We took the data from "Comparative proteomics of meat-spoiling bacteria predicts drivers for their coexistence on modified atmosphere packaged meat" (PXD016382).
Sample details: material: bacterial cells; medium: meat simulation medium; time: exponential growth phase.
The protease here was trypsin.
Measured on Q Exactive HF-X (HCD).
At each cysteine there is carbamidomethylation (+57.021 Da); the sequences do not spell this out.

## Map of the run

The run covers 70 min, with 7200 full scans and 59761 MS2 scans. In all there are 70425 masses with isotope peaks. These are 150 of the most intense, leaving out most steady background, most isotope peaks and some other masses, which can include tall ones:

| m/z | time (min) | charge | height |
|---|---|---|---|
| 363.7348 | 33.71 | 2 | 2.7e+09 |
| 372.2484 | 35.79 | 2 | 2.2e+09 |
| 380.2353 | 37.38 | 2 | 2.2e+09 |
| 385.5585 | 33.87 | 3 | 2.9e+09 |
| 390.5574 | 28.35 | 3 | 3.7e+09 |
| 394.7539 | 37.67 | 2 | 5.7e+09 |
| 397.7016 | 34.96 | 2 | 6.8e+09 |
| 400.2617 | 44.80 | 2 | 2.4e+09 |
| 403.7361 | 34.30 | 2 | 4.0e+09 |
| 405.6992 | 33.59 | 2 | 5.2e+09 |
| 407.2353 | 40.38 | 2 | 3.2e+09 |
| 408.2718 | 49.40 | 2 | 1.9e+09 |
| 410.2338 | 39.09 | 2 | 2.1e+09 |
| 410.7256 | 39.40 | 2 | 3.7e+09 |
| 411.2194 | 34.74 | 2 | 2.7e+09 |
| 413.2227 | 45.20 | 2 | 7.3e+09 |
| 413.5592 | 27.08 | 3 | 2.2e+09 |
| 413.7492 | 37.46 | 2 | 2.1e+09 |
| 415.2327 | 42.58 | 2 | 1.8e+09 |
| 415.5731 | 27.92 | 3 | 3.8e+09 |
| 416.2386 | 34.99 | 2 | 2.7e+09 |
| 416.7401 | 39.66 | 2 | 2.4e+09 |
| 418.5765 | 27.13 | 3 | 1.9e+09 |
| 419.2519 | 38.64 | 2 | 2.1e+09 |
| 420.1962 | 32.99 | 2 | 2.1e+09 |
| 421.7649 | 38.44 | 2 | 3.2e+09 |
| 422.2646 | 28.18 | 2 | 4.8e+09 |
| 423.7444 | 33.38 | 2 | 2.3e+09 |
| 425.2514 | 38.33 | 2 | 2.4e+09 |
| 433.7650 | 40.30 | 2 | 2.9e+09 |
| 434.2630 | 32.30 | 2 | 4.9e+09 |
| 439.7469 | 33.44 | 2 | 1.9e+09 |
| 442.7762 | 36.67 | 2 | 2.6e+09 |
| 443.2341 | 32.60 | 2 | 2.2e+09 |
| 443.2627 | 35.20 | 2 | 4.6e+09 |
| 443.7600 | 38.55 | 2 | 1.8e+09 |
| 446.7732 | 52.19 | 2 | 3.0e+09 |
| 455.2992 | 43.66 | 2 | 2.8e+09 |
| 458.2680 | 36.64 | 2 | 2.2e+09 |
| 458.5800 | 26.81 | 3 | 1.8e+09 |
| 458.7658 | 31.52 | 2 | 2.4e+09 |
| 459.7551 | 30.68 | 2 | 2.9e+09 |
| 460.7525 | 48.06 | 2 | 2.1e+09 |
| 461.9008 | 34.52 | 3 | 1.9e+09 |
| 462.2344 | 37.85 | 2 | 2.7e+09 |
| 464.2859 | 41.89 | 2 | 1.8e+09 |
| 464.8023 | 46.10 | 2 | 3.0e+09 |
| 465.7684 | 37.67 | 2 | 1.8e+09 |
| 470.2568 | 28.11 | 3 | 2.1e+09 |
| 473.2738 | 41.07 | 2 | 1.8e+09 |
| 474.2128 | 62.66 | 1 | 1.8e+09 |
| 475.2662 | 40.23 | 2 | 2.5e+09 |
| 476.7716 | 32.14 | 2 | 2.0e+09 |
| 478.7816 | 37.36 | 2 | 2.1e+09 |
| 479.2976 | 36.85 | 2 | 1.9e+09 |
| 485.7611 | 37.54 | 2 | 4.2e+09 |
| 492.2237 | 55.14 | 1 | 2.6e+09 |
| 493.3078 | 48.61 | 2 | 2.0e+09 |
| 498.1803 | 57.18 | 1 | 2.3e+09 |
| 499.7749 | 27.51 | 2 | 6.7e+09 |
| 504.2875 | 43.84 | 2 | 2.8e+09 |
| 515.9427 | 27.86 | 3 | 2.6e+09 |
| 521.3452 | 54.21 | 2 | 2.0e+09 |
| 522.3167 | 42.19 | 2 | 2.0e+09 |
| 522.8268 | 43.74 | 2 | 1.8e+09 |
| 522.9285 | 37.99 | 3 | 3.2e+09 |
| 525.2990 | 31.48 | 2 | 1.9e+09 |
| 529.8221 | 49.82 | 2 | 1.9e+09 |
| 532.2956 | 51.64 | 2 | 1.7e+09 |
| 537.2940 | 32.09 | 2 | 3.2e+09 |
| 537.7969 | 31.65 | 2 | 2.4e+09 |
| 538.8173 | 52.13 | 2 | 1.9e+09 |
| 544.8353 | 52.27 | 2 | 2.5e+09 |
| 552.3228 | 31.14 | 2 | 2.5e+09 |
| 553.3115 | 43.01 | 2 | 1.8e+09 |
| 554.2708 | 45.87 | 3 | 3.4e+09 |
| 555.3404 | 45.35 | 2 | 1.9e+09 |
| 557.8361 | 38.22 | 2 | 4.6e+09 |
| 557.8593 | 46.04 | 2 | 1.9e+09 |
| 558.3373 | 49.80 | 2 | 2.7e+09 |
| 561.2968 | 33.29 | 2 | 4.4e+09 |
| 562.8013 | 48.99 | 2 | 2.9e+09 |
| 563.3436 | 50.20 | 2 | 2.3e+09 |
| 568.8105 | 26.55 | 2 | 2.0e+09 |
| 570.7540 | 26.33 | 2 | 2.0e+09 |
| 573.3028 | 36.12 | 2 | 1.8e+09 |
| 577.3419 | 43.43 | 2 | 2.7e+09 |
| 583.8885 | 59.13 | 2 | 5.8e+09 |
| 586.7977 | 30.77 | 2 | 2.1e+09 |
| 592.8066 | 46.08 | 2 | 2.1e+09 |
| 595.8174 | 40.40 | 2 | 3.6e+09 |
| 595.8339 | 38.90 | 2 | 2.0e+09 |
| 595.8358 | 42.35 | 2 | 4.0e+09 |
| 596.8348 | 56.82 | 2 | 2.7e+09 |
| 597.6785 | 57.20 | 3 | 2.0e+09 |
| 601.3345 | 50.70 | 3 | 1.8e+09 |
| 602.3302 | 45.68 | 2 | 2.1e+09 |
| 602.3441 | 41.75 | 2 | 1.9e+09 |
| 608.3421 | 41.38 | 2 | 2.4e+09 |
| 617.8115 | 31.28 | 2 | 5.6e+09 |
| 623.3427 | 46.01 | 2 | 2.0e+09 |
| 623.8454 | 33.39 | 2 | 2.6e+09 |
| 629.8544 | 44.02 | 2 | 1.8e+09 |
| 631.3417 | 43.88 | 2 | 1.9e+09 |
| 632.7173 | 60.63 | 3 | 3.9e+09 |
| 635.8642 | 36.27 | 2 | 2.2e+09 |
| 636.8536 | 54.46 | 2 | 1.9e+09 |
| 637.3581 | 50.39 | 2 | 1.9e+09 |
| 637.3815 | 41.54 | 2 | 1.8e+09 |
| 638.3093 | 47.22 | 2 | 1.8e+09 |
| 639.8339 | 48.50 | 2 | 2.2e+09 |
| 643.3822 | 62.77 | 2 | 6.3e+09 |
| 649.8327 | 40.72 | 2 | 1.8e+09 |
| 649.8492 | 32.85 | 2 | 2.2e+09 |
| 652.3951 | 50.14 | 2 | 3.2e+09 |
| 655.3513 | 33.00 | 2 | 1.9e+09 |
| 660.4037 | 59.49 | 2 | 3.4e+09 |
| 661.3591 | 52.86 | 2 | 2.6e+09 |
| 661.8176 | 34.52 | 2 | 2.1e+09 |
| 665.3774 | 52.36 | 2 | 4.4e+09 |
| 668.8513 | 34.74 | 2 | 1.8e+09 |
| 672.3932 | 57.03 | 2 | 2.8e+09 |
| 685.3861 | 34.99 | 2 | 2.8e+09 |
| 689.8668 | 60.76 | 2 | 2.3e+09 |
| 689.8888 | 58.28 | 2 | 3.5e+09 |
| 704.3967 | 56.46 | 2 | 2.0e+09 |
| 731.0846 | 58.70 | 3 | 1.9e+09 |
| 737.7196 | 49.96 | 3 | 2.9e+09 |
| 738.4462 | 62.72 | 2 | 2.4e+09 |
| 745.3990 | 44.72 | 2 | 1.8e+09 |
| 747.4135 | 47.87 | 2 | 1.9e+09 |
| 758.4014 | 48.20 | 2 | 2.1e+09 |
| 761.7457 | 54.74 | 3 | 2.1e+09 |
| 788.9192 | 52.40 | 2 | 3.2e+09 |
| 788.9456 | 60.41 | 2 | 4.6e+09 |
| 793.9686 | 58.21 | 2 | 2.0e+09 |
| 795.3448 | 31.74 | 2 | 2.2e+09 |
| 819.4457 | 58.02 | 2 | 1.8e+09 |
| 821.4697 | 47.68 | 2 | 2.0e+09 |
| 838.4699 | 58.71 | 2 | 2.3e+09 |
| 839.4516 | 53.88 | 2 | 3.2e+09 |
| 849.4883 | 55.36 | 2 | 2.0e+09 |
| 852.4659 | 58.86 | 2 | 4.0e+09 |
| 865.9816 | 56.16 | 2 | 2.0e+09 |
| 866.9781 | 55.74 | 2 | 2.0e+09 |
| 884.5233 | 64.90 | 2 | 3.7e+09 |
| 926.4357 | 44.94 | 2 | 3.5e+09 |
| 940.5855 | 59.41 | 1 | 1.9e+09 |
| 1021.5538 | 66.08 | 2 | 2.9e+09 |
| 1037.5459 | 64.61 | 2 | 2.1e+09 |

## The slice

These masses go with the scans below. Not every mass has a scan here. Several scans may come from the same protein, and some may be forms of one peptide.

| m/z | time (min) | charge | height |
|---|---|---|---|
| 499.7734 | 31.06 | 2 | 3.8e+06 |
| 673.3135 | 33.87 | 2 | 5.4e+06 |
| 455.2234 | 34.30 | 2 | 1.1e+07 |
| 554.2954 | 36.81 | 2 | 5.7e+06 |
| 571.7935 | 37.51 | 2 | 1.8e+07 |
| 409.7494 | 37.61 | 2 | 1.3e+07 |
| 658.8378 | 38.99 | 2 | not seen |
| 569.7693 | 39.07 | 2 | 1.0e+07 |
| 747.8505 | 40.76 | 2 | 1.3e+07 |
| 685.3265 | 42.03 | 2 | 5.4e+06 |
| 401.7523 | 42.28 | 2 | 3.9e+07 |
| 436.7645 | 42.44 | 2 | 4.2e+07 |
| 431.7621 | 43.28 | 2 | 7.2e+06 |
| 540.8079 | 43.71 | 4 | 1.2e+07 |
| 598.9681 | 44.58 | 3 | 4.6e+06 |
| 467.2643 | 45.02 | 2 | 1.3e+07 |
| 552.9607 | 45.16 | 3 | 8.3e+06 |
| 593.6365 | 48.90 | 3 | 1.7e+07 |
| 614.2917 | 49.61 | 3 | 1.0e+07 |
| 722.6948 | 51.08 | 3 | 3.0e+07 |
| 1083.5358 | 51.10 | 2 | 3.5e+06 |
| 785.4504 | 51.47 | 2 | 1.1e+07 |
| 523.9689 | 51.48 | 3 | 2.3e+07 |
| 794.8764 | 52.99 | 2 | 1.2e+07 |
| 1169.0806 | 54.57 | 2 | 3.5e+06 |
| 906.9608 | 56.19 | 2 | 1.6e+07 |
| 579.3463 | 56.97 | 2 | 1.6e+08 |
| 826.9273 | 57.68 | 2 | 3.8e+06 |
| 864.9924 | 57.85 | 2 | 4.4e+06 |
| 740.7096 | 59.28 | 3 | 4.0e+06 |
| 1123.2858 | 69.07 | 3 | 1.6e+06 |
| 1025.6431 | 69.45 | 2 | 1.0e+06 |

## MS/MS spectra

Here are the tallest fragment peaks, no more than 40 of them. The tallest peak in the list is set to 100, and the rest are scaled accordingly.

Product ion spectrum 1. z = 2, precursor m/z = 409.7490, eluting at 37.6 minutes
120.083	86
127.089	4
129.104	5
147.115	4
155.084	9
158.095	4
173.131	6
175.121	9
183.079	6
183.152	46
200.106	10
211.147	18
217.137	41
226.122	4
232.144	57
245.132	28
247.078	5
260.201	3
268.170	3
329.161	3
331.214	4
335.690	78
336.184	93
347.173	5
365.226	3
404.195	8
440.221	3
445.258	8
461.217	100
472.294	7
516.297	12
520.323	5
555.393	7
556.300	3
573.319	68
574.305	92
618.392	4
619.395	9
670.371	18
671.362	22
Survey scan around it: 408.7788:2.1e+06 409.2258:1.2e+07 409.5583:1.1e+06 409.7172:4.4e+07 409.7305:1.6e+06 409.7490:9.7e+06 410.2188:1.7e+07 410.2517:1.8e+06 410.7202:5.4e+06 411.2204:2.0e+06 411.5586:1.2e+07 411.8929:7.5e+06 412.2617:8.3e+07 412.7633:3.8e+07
Fragment ions: 147.115 y1, 260.201 y2, 520.323 y4, 619.395 y5, 200.106 b2, 129.104 y1-H2O, 555.393 y5-CH4SO, 183.079 b2-NH3
Candidates, best first: {"AQVLM[Oxidation]LK": 0.90}

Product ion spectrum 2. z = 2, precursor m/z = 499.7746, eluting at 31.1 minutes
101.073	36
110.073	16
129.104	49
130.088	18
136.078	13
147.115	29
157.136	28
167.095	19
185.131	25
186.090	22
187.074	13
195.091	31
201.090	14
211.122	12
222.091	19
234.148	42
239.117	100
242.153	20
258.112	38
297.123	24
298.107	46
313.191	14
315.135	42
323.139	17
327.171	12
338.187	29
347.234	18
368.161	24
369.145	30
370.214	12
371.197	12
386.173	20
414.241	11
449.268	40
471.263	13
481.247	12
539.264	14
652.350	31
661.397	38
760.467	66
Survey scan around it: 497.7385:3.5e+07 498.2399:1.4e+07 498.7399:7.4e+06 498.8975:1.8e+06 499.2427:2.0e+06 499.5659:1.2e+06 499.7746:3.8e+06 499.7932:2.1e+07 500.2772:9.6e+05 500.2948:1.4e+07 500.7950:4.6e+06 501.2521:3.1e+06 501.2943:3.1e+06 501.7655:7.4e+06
Fragment ions: none
Candidates, best first: no confident match

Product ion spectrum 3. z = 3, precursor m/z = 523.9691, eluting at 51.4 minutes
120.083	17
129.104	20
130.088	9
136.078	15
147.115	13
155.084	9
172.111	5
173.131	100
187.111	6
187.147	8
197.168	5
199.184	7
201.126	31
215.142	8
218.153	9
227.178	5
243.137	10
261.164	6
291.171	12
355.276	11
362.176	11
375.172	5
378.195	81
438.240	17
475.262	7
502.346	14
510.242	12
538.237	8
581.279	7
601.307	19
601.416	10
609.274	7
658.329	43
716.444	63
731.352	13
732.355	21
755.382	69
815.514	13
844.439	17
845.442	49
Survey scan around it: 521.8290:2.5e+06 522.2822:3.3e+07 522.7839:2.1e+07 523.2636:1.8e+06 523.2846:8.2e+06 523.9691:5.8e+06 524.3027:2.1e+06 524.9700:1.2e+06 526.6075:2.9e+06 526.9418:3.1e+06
Fragment ions: 147.115 y1, 218.153 y2, 438.240 y4, 601.307 y5, 658.329 y6, 755.382 y7, 378.195 y7++, 355.276 b3, 502.346 b4, 601.416 b5, 716.444 b6, 815.514 b7, 129.104 y1-H2O, 130.088 y1-NH3, 201.126 y2-NH3, 155.084 internal PG, 199.184 internal LI-CO, 227.178 internal LI, 261.164 internal IF, 362.176 internal FVD, 375.172 internal PGYG, 475.262 internal IFVD, 538.237 internal PGYGY, 609.274 internal PGYGYA, 120.083 Imm-F, 136.078 Imm-Y
Candidates, best first: {"KLIFVDVPGYGYAK": 0.99}

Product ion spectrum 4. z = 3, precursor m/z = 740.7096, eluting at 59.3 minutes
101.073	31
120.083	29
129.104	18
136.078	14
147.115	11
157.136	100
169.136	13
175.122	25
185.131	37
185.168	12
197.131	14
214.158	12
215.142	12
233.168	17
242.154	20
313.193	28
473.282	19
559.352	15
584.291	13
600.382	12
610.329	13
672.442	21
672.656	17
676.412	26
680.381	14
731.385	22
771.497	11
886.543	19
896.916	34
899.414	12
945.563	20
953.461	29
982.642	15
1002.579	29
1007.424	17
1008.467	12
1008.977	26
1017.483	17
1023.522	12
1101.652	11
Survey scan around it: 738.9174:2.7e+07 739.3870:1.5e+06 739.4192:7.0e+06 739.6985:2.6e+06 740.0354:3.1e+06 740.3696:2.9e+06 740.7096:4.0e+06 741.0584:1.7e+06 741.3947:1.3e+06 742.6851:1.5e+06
Fragment ions: 147.115 y1, 559.352 y5, 672.442 y6, 771.497 y7, 129.104 a2, 120.083 Imm-F
Candidates, best first: {"VGGIM[Oxidation]HCFGETEDVLAEVLK": 0.60, "other": 0.40}

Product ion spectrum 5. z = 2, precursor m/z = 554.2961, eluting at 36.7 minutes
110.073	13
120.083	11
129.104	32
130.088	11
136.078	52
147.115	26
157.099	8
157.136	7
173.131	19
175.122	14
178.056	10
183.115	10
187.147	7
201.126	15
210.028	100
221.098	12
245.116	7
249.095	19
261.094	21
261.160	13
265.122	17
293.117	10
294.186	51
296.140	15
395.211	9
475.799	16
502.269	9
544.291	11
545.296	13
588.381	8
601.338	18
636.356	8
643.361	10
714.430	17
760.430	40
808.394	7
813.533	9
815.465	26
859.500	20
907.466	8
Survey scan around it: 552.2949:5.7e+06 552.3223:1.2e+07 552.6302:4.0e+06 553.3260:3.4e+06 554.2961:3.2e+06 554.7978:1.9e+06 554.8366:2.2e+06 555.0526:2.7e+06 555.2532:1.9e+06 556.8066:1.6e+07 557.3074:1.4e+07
Fragment ions: none
Candidates, best first: unidentified

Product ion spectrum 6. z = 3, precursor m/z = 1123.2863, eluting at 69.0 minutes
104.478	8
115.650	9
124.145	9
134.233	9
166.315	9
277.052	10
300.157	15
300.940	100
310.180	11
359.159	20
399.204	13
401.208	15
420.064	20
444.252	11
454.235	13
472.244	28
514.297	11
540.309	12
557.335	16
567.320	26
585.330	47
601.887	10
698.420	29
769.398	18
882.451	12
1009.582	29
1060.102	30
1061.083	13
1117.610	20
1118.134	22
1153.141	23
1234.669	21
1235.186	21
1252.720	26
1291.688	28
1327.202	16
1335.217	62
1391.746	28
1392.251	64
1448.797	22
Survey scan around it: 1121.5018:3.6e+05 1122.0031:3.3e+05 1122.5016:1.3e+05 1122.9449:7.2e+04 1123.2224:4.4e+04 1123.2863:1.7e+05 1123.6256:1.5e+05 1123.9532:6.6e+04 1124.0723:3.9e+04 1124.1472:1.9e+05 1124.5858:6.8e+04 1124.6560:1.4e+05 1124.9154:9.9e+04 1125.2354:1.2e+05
Fragment ions: 310.180 y2, 1009.582 y18++, 1060.102 y19++, 1117.610 y20++, 1153.141 y21++, 1234.669 y22++, 1291.688 y23++, 1335.217 y24++, 1391.746 y25++, 359.159 b4, 472.244 b5, 585.330 b6, 698.420 b7, 454.235 b5-H2O, 567.320 b6-H2O, 882.451 b9-NH3, 444.252 a5, 557.335 a6, 300.157 internal GEL, 401.208 internal TGEL, 1392.251 y25++ M+1
Candidates, best first: {"ATGELLISNYADTPAIDVISVLRPYEAAIYK selected as M+1": 0.90}

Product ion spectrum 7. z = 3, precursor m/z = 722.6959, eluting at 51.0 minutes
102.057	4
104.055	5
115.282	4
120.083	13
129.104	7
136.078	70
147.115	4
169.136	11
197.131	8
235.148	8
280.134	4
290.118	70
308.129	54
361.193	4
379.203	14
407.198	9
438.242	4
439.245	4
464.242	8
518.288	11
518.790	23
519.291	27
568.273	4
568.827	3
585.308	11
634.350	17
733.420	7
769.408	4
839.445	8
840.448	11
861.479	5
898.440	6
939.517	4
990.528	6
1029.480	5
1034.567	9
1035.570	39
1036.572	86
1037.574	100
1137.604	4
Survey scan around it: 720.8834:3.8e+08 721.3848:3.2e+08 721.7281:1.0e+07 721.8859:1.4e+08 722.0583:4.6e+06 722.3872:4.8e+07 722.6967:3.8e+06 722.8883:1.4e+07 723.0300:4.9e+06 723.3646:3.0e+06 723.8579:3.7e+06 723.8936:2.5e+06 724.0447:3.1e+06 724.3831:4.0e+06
Fragment ions: 147.115 y1, 464.242 y4, 634.350 y6, 733.420 y7, 861.479 y8, 990.528 y9, 1137.604 y10, 585.308 b5, 898.440 b8, 1029.480 b9, 129.104 y1-H2O, 102.057 Imm-E, 104.055 Imm-M, 120.083 Imm-F
Candidates, best first: {"KNDNIPSEMFEQVGISTEK": 0.90}

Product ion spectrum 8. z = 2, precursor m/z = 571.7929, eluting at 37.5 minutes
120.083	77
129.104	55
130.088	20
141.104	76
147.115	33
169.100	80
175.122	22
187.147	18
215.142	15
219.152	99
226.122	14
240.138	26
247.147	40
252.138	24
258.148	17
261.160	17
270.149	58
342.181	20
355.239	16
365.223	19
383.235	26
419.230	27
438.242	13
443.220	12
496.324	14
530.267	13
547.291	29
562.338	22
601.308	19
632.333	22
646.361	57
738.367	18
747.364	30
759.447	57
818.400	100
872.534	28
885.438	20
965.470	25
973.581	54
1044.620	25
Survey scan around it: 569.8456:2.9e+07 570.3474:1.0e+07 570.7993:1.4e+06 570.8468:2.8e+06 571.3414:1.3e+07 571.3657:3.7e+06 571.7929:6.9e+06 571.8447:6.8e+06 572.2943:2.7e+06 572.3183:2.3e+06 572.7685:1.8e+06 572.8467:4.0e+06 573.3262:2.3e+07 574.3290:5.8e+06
Fragment ions: 147.115 y1, 438.242 y3, 601.308 y4, 738.367 y5, 885.438 y6, 443.220 y6++, 258.148 b3, 129.104 y1-H2O, 130.088 y1-NH3, 240.138 b3-H2O, 120.083 Imm-F
Candidates, best first: {"GSIFHYYQK": 0.99}

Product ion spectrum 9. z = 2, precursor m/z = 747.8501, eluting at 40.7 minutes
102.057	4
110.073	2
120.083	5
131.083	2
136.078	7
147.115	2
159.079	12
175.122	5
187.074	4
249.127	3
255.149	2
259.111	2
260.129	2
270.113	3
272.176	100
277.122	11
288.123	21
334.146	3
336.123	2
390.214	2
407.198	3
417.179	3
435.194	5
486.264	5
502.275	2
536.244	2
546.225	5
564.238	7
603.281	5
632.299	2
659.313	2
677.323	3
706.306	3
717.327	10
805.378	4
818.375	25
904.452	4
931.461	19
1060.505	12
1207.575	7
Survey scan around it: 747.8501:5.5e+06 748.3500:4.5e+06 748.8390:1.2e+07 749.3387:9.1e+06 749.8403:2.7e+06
Fragment ions: 175.122 y1, 272.176 y2, 603.281 y5, 717.327 y6, 818.375 y7, 931.461 y8, 1060.505 y9, 1207.575 y10, 159.079 b2, 288.123 b3, 435.194 b4, 564.238 b5, 677.323 b6, 255.149 y2-NH3, 270.113 b3-H2O, 417.179 b4-H2O, 546.225 b5-H2O, 659.313 b6-H2O, 131.083 a2, 260.129 a3, 407.198 a4, 536.244 a5, 187.074 internal GE, 249.127 internal EF-CO, 259.111 internal EF-H2O, 277.122 internal EF, 334.146 internal GEF, 102.057 Imm-E, 120.083 Imm-F
Candidates, best first: {"TGEFELTNSEDPR": 0.99}
Apparently also in the isolation window: DGYEQVVFCHDK [z=2] - 147.115 y1, 336.123 b3, 706.306 y5, 805.378 y6, 904.452 y7

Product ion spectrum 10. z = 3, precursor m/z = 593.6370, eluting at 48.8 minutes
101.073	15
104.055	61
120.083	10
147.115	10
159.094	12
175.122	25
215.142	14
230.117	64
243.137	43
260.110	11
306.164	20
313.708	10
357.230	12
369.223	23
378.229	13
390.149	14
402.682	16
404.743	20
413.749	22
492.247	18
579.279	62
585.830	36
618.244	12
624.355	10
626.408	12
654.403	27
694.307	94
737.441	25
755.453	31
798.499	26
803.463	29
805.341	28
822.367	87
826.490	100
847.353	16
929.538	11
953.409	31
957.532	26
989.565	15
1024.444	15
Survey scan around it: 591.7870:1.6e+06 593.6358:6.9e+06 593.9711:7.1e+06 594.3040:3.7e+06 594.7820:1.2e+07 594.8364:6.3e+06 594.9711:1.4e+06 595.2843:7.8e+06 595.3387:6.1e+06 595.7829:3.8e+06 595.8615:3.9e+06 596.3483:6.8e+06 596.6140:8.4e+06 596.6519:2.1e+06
Fragment ions: 175.122 y1, 306.164 y2, 492.247 y3, 579.279 y4, 694.307 y5, 822.367 y6, 953.409 y7, 1024.444 y8, 357.230 b3, 654.403 b6, 755.453 b7, 378.229 b7++, 826.490 b8, 413.749 b8++, 957.532 b9, 805.341 y6-NH3, 402.682 y6-H2O++, 737.441 b7-H2O, 369.223 b7-H2O++, 404.743 b8-H2O++, 626.408 a6, 798.499 a8, 929.538 a9, 215.142 internal LT, 260.110 internal MQ, 101.073 Imm-Q, 104.055 Imm-M, 159.094 Imm-W
Candidates, best first: {"ISRPSLTAMQDSWMR": 0.99}

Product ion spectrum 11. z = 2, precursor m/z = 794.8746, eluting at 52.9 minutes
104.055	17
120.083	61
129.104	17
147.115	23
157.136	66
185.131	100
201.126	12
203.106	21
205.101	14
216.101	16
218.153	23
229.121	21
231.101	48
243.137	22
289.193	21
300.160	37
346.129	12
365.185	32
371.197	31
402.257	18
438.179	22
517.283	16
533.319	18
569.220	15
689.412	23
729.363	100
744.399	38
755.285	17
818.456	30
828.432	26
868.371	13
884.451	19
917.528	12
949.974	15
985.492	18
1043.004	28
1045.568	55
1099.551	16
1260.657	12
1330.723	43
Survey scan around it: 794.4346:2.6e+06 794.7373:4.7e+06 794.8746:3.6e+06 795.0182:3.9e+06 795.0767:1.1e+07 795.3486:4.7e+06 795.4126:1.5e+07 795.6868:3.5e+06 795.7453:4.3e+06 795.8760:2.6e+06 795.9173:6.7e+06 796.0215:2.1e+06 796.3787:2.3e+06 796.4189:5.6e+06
Fragment ions: 147.115 y1, 205.101 b2, 104.055 Imm-M, 120.083 Imm-F
Candidates, best first: {"FGTNEDMYELIEK": 0.60, "other": 0.40}

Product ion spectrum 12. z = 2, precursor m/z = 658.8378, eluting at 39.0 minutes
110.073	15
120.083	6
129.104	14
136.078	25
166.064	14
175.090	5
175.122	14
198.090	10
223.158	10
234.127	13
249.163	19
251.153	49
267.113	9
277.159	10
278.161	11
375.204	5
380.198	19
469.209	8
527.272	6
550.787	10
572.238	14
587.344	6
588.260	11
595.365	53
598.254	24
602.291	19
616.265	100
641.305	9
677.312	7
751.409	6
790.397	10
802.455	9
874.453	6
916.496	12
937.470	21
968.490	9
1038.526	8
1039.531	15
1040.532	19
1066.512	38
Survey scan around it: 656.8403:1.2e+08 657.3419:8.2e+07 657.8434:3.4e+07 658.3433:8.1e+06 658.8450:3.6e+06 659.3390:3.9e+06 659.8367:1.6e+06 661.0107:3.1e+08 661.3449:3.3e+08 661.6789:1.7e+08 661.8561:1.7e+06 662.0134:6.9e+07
Fragment ions: 175.122 y1, 677.312 y5, 790.397 y6, 937.470 y7, 1066.512 y8, 602.291 y9++, 251.153 b2, 380.198 b3, 527.272 b4, 223.158 a2, 110.073 Imm-H, 120.083 Imm-F
Candidates, best first: {"LHEFIQEMNR": 0.90}

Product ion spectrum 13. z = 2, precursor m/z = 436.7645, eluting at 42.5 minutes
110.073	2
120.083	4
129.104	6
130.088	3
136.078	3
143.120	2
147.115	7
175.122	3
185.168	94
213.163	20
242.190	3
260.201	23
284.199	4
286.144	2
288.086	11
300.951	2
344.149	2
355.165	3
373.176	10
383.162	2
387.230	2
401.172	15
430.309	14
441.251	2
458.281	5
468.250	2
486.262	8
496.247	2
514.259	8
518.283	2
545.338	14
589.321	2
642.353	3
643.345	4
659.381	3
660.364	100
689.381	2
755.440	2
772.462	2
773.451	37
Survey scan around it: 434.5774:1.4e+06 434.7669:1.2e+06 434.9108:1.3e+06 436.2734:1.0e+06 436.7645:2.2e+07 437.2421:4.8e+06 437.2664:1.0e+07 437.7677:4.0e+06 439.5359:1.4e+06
Fragment ions: 147.115 y1, 589.321 y5, 660.364 y6, 773.451 y7, 387.230 y7++, 213.163 b2, 284.199 b3, 129.104 y1-H2O, 130.088 y1-NH3, 642.353 y6-H2O, 643.345 y6-NH3, 755.440 y7-H2O, 185.168 a2, 344.149 internal EVD
Candidates, best first: {"VLAEVDVK": 0.60, "VIAMPSVR": 0.05, "other": 0.35}
Different peptides fit this precursor.

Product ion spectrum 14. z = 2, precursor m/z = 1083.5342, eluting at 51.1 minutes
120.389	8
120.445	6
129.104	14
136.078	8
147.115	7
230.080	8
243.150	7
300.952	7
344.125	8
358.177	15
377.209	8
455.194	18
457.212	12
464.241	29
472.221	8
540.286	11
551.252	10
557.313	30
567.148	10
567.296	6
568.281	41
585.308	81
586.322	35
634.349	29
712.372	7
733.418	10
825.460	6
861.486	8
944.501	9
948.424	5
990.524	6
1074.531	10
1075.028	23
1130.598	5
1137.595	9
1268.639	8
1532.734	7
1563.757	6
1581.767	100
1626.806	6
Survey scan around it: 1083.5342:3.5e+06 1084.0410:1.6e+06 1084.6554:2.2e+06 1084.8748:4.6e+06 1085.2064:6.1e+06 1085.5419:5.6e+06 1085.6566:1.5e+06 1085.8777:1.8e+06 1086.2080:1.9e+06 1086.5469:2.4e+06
Same neutral mass as scan 7, in a different charge state and at about the same time. Shared peaks include scan 7's b5, y1, y4, y6, y7, y8, y9 and y10.
Fragment ions: 147.115 y1, 377.209 y3, 464.241 y4, 634.349 y6, 733.418 y7, 861.486 y8, 990.524 y9, 1137.595 y10, 1268.639 y11, 1581.767 y14, 243.150 b2, 358.177 b3, 472.221 b4, 585.308 b5, 1532.734 b13, 129.104 y1-H2O, 1563.757 y14-H2O, 455.194 b4-NH3, 567.296 b5-H2O, 568.281 b5-NH3, 557.313 a5, 1074.531 precursor-H2O++, 1075.028 precursor-NH3++, 230.080 internal ND, 344.125 internal NDN, 457.212 internal NDNI
Candidates, best first: {"KNDNIPSEMFEQVGISTEK": 0.99}

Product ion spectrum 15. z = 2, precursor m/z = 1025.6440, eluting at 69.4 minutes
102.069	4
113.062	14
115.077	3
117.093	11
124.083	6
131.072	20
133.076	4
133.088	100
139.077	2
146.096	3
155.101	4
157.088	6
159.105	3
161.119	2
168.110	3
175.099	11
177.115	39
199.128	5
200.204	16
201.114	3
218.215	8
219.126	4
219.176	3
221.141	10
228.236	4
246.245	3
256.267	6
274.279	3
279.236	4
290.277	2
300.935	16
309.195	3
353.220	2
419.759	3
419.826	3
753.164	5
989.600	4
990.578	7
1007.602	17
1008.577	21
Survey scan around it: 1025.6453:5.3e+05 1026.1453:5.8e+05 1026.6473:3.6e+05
Fragment ions: none
Candidates, best first: unknown

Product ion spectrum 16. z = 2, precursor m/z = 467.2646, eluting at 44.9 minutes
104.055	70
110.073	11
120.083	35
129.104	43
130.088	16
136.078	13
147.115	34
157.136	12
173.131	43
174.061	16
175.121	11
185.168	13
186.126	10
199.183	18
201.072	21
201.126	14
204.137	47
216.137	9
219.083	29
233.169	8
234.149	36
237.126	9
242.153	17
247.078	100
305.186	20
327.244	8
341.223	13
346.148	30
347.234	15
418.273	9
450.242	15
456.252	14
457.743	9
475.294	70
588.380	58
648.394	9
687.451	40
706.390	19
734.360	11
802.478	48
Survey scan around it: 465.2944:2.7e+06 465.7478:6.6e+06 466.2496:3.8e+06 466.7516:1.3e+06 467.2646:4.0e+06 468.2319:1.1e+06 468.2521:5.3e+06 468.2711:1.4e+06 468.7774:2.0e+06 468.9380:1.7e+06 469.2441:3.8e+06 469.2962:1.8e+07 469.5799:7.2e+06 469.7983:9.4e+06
Fragment ions: 147.115 y1, 234.149 y2, 347.234 y3, 418.273 y4, 475.294 y5, 588.380 y6, 687.451 y7, 802.478 y8, 247.078 b2, 346.148 b3, 129.104 y1-H2O, 130.088 y1-NH3, 216.137 y2-H2O, 201.126 y4-NH3++, 219.083 a2, 242.153 internal IGA, 341.223 internal VIGA, 104.055 Imm-M
Candidates, best first: {"MDVIGAISK": 0.99}

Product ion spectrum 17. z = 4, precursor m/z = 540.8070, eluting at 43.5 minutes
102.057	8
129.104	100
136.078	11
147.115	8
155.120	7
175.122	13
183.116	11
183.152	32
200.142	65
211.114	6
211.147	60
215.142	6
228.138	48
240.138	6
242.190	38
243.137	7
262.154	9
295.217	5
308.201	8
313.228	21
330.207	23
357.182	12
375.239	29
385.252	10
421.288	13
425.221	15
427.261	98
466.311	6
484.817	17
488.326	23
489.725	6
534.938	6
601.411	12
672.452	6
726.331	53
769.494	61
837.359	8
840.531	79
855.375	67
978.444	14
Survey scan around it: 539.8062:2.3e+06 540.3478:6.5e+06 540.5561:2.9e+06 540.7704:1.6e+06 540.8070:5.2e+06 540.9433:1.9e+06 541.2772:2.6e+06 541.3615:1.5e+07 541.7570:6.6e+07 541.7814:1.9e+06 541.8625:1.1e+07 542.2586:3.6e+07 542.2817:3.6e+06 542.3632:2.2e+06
Fragment ions: none
Candidates, best first: unknown

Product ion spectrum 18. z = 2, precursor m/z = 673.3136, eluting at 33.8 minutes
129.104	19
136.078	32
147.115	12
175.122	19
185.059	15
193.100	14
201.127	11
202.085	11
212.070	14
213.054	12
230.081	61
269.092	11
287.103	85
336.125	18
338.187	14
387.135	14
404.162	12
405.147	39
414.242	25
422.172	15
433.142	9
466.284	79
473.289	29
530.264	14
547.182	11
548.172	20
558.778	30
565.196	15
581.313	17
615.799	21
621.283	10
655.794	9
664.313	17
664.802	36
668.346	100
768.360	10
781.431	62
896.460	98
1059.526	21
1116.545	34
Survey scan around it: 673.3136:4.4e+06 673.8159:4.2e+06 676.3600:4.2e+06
Fragment ions: 147.115 y1, 466.284 y3, 581.313 y4, 668.346 y5, 781.431 y6, 896.460 y7, 1059.526 y8, 530.264 y8++, 1116.545 y9, 558.778 y9++, 615.799 y10++, 230.081 b2, 287.103 b3, 565.196 b5, 129.104 y1-H2O, 212.070 b2-H2O, 213.054 b2-NH3, 269.092 b3-H2O, 433.142 b4-NH3, 547.182 b5-H2O, 548.172 b5-NH3, 202.085 a2, 664.313 precursor-H2O++, 664.802 precursor-NH3++, 201.127 internal IS, 336.125 internal GYD, 136.078 Imm-Y
Candidates, best first: {"DNGYDISDYRK": 0.99}

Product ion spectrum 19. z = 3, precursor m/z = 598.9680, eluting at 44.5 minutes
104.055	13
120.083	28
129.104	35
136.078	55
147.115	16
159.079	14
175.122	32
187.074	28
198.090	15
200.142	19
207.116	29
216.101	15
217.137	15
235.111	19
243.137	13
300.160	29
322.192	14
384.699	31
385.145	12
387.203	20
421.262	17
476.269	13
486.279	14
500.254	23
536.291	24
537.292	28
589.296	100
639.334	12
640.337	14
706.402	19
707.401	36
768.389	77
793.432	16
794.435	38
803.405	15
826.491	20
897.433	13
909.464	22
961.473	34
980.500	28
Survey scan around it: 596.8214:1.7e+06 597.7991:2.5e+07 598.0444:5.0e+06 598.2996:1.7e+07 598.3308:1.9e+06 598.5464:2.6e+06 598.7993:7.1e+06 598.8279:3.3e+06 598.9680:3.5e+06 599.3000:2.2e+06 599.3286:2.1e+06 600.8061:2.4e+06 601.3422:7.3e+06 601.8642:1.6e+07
Fragment ions: 175.122 y1, 826.491 b8, 104.055 Imm-M
Candidates, best first: {"ISRPSLTAM[Oxidation]QDSWMR": 0.45, "ISRPSLTAMQDSWM[Oxidation]R": 0.10, "other": 0.45}
The doubt is over which residue is modified.

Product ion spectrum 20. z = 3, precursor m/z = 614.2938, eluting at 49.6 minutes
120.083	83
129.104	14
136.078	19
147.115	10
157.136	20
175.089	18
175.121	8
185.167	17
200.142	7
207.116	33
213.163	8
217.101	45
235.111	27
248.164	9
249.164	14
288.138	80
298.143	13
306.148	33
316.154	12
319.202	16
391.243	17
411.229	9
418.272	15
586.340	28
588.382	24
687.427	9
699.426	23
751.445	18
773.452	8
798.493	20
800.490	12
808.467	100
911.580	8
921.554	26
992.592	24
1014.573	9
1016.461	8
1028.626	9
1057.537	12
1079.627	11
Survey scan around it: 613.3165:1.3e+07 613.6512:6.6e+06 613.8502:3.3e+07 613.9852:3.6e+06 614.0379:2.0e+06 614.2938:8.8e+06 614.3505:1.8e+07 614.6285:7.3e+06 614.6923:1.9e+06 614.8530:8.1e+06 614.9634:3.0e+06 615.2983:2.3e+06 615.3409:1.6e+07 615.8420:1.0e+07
Fragment ions: 175.121 y1, 1016.461 y8, 120.083 Imm-F, 136.078 Imm-Y
Candidates, best first: {"FWNTLYFENHDQAR": 0.60, "other": 0.40}

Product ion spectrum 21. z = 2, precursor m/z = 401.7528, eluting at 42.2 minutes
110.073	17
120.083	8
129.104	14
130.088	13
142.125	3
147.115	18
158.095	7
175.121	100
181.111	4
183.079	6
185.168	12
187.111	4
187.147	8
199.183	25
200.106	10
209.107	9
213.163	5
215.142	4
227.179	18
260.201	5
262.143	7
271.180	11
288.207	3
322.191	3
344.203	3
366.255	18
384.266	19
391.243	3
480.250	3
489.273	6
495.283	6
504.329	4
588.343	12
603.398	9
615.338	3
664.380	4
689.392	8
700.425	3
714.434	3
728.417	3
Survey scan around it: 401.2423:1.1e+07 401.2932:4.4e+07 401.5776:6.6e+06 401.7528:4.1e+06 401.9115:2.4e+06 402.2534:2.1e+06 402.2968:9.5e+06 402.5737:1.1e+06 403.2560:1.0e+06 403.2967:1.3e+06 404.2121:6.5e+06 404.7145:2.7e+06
Against scan 1, this peptide measures about 15.99 Da lighter. Shared peaks include scan 1's b2, y1 and y2. Shifted by that mass: scan 1's y4 to 504.329, y5 to 603.398.
Fragment ions: 147.115 y1, 260.201 y2, 391.243 y3, 504.329 y4, 603.398 y5, 200.106 b2, 129.104 y1-H2O, 130.088 y1-NH3, 714.434 y6-NH3, 183.079 b2-NH3, 271.180 a3
Candidates, best first: {"AQVLMLK": 0.99}

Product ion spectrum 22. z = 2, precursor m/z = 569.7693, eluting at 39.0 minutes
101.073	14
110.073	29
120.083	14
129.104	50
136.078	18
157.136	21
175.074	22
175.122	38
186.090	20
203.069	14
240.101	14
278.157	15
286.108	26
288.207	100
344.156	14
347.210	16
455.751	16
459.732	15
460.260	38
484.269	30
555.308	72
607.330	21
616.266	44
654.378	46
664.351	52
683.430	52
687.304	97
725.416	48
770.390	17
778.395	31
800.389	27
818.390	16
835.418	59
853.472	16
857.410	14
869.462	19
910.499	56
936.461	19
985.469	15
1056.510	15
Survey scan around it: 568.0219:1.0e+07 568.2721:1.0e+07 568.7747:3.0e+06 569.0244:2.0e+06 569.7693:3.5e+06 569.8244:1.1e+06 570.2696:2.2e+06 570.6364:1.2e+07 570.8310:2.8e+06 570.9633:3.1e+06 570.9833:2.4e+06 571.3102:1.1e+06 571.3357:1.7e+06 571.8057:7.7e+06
Fragment ions: 175.122 y1, 288.207 y2, 460.260 y4, 607.330 y5, 664.351 y6, 778.395 y7, 835.418 y8, 936.461 y9, 203.069 b2, 818.390 y8-NH3, 459.732 y9-H2O++, 286.108 b3-H2O, 175.074 a2, 120.083 Imm-F
Candidates, best first: {"DSTGNGFGDLR": 0.99}

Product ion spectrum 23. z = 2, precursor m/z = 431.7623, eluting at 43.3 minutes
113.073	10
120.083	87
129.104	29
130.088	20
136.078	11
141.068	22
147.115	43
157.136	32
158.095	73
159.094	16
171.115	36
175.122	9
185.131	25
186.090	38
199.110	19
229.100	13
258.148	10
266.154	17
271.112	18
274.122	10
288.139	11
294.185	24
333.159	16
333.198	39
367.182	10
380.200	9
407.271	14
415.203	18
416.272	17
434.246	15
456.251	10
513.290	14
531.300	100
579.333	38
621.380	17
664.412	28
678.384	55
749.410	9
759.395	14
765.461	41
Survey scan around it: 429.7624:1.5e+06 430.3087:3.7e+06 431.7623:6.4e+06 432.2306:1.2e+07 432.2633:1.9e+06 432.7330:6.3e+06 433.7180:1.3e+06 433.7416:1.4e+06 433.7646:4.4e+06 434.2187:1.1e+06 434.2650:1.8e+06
Fragment ions: 147.115 y1, 294.185 y2, 407.271 y3, 664.412 y6, 765.461 y7, 199.110 b2, 456.251 b5, 129.104 y1-H2O, 130.088 y1-NH3, 171.115 a2, 258.148 a3, 120.083 Imm-F
Candidates, best first: {"PTSGILFK": 0.99}

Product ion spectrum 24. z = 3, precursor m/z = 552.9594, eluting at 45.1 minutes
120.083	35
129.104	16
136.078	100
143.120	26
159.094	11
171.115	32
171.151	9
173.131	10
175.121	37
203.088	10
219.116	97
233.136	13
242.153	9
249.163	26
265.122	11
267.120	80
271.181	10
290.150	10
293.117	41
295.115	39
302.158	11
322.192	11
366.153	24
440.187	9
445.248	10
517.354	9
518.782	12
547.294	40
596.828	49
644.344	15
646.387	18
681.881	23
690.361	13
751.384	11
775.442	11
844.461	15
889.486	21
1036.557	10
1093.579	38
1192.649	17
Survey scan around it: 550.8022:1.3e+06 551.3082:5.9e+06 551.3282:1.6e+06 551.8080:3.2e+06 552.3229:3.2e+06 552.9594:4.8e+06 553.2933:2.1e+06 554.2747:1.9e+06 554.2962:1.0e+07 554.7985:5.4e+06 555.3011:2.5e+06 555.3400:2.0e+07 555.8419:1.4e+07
Fragment ions: 175.121 y1, 517.354 y4, 775.442 y6, 889.486 y7, 445.248 y7++, 1036.557 y8, 518.782 y8++, 1093.579 y9, 547.294 y9++, 1192.649 y10, 596.828 y10++, 681.881 y12++, 295.115 b2, 366.153 b3, 267.120 a2, 143.120 internal AV-CO, 171.115 internal AV, 203.088 internal MA, 302.158 internal MAV, 120.083 Imm-F, 136.078 Imm-Y
Candidates, best first: {"YMAVVGFNEETIKR": 0.99}

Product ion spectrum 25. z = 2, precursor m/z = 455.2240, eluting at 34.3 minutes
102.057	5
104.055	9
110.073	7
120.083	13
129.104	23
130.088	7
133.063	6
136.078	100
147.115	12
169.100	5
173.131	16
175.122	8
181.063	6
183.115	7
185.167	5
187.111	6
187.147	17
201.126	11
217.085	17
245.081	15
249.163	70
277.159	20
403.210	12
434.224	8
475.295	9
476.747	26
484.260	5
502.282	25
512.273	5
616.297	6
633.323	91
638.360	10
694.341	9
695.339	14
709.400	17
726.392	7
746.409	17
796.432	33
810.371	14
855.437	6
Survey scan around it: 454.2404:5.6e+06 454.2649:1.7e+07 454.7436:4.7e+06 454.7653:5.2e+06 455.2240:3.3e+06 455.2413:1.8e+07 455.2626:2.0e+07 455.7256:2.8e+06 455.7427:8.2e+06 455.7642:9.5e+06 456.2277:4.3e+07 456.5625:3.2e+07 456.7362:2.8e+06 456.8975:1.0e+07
Fragment ions: 175.122 y1, 434.224 y3, 695.339 y5, 810.371 y6, 187.111 a2, 104.055 Imm-M, 120.083 Imm-F
Candidates, best first: {"VDNFMQR": 0.90}

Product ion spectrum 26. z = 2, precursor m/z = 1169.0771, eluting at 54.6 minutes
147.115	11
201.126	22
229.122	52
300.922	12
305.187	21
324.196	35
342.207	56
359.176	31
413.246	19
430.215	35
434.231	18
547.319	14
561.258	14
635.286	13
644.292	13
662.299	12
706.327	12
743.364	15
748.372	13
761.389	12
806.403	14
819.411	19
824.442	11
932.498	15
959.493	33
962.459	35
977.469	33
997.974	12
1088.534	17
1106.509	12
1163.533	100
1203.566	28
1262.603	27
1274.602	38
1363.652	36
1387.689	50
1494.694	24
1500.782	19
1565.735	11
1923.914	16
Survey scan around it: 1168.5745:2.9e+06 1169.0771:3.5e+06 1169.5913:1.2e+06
Fragment ions: 147.115 y1, 305.187 y3, 434.231 y4, 547.319 y5, 806.403 y8, 977.469 y10, 1106.509 y11, 1163.533 y12, 1262.603 y13, 1363.652 y14, 1494.694 y15, 1565.735 y16, 1923.914 y19, 962.459 y19++, 997.974 y20++, 229.122 b2, 342.207 b3, 413.246 b4, 324.196 b3-H2O, 824.442 b8-H2O, 201.126 a2, 359.176 internal PFN, 430.215 internal APFN, 561.258 internal PFNAM
Candidates, best first: {"EVLAPFNAMTVGEGNGSDIESAK selected as M+1": 0.99}

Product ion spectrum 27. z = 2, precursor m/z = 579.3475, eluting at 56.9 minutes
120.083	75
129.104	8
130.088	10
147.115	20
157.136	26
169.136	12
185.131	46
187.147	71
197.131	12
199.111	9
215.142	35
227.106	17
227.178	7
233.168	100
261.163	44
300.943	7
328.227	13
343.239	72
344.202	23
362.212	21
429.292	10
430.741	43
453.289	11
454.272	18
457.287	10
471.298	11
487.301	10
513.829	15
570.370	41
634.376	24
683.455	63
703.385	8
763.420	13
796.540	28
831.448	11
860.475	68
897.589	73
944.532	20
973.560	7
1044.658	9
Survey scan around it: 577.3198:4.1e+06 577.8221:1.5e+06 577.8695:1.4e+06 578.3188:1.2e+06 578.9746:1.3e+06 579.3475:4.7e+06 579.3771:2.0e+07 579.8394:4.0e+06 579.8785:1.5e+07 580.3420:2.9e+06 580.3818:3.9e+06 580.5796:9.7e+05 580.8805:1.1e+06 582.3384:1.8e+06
Fragment ions: 487.301 y5, 634.376 y6, 763.420 y7, 860.475 y8, 430.741 y8++, 973.560 y9, 185.131 b2, 157.136 a2, 120.083 Imm-F
Candidates, best first: {"ALLPEFALAGR": 0.99}
Apparently also in the isolation window: LFTILVQPVK [z=2] - 147.115 y1, 261.163 b2, 343.239 y3, 362.212 b3, 471.298 y4, 570.370 y5, 683.455 y6, 796.540 y7, 897.589 y8, 1044.658 y9

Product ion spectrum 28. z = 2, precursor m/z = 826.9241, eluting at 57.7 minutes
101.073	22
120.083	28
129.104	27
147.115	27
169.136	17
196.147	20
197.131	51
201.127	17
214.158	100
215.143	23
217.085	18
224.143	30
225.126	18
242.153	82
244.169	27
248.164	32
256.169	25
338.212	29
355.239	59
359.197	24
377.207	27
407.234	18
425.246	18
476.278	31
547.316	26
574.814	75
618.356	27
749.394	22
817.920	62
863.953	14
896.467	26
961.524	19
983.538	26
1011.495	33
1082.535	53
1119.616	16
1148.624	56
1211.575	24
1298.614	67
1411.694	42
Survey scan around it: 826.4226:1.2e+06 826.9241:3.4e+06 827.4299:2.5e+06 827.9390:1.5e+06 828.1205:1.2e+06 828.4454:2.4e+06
Fragment ions: 147.115 y1, 248.164 y2, 377.207 y3, 476.278 y4, 547.316 y5, 618.356 y6, 749.394 y7, 896.467 y8, 1011.495 y9, 1082.535 y10, 1211.575 y11, 1298.614 y12, 1411.694 y13, 242.153 b2, 355.239 b3, 129.104 y1-H2O, 359.197 y3-H2O, 224.143 b2-H2O, 225.126 b2-NH3, 338.212 b3-NH3, 425.246 b4-NH3, 101.073 a1, 214.158 a2, 817.920 precursor-H2O++, 201.127 internal LS, 217.085 internal SE, 120.083 Imm-F
Candidates, best first: {"QLLSEADFMAAVETK": 0.99}

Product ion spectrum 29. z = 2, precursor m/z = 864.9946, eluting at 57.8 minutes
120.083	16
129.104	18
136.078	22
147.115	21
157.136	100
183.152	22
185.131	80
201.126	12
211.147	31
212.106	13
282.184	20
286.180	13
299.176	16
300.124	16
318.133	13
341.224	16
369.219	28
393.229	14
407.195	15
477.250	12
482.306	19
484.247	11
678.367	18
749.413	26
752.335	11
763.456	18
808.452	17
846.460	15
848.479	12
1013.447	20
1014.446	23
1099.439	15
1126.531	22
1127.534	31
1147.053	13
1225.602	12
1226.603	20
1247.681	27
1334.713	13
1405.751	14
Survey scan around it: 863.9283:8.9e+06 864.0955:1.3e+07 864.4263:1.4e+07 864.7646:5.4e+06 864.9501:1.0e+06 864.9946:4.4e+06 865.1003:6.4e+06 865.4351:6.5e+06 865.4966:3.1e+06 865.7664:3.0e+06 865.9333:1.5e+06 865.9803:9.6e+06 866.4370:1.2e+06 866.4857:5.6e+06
Fragment ions: 147.115 y1, 1247.681 y11, 1334.713 y12, 1405.751 y13, 808.452 y15++, 211.147 b2, 482.306 b5, 129.104 y1-H2O, 183.152 a2, 282.184 internal PIA, 286.180 internal LTA, 341.224 internal NLL, 369.219 internal PIAS, 120.083 Imm-F
Candidates, best first: {"IPIASPENLLTASQFK": 0.90}

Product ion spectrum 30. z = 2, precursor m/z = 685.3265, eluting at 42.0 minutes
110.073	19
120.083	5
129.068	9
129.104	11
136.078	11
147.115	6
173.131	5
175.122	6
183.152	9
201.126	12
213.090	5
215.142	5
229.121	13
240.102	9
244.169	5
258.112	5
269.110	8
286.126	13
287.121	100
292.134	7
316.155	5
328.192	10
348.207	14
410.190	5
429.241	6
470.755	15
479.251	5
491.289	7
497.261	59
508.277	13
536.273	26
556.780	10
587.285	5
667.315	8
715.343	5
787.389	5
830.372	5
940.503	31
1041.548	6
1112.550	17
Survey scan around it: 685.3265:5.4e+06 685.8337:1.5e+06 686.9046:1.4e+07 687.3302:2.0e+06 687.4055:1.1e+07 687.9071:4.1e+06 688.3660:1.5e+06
Fragment ions: 147.115 y1, 244.169 y2, 787.389 y6, 1112.550 y9, 556.780 y9++, 258.112 b2, 129.104 y1-H2O, 240.102 b2-H2O
Candidates, best first: {"EQPDLNWENPK": 0.90}

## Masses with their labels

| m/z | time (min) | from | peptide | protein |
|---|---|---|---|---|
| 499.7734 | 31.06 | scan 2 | unknown | - |
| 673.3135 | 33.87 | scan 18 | DNGYDISDYRK | oligo-1,6-glucosidase (A0A1D2LUD0) |
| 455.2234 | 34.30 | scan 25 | VDNFMQR | oppC |
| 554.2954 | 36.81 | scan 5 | unknown | - |
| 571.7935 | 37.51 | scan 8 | GSIFHYYQK | oligo-1,6-glucosidase (A0A1D2LUD0) |
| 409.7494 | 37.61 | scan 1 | AQVLM[Oxidation]LK | oppC |
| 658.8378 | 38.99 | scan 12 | LHEFIQEMNR | oligo-1,6-glucosidase (A0A1D2LUD0) |
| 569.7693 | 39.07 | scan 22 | DSTGNGFGDLR | oligo-1,6-glucosidase (A0A1D2LUD0) |
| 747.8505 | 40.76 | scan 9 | TGEFELTNSEDPR | oligo-1,6-glucosidase (A0A1D2LUD0) |
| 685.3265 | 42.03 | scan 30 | EQPDLNWENPK | oligo-1,6-glucosidase (A0A1D2LUD0) |
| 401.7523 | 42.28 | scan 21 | AQVLMLK | oppC |
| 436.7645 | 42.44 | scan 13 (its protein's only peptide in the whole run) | VLAEVDVK (uncertain) | Ethanolamine utilization protein (A0A2X0QHU8), if the peptide is right (rests on one peptide) |
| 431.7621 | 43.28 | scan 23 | PTSGILFK | oppC |
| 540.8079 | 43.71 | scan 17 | unknown | - |
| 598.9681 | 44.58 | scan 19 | ISRPSLTAM[Oxidation]QDSWMR (only a guess) | oppC, if the peptide is right |
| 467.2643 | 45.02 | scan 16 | MDVIGAISK | oligo-1,6-glucosidase (A0A1D2LUD0) |
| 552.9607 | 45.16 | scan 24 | YMAVVGFNEETIKR | TatD family deoxyribonuclease (A0A1D2KFH0) |
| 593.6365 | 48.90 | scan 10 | ISRPSLTAMQDSWMR | oppC |
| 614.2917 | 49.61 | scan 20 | FWNTLYFENHDQAR (uncertain) | oligo-1,6-glucosidase (A0A1D2LUD0), if the peptide is right |
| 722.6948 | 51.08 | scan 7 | KNDNIPSEMFEQVGISTEK | oppC |
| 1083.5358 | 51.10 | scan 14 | KNDNIPSEMFEQVGISTEK | oppC |
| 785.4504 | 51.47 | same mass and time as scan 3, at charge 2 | KLIFVDVPGYGYAK | engB |
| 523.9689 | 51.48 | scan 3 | KLIFVDVPGYGYAK | engB |
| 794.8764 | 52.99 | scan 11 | FGTNEDMYELIEK (uncertain) | oligo-1,6-glucosidase (A0A1D2LUD0), if the peptide is right |
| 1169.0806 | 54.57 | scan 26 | EVLAPFNAMTVGEGNGSDIESAK selected as M+1 | oligo-1,6-glucosidase (A0A1D2LUD0) |
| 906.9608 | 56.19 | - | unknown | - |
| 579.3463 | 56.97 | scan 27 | ALLPEFALAGR | engB |
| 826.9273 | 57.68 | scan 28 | QLLSEADFMAAVETK | oligo-1,6-glucosidase (A0A1D2LUD0) |
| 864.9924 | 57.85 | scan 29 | IPIASPENLLTASQFK | ABC transporter ATP-binding protein (A0A291BY22) |
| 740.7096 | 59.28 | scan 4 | VGGIM[Oxidation]HCFGETEDVLAEVLK (uncertain) | TatD family deoxyribonuclease (A0A1D2KFH0), if the peptide is right |
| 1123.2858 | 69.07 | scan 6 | ATGELLISNYADTPAIDVISVLRPYEAAIYK selected as M+1 | oligo-1,6-glucosidase (A0A1D2LUD0) |
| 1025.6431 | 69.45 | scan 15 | unknown | - |

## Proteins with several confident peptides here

- Scans 1, 7, 10, 14, 21, 23 and 25: 5 peptides of ABC transporter permease (oppC, A0A1D2KNP5). These scans cover residues 5-23, 27-41, 170-176, 222-228 and 242-249 of its 340 residues. Scan 19 may belong here too.
- Scans 3 and 27: 2 peptides of Probable GTP-binding protein EngB (engB, A0A1D2KQB9). These scans cover residues 21-31 and 70-83 of its 193 residues.
- Scans 6, 8, 9, 12, 16, 18, 22, 26, 28 and 30: 10 peptides of oligo-1,6-glucosidase (CNY62_01070, A0A1D2LUD0). These scans cover residues 19-29, 58-68, 165-175, 197-205, 230-262, 399-413, 458-466, 479-491 and 526-556 of its 558 residues. Scans 11 and 20 may belong here too.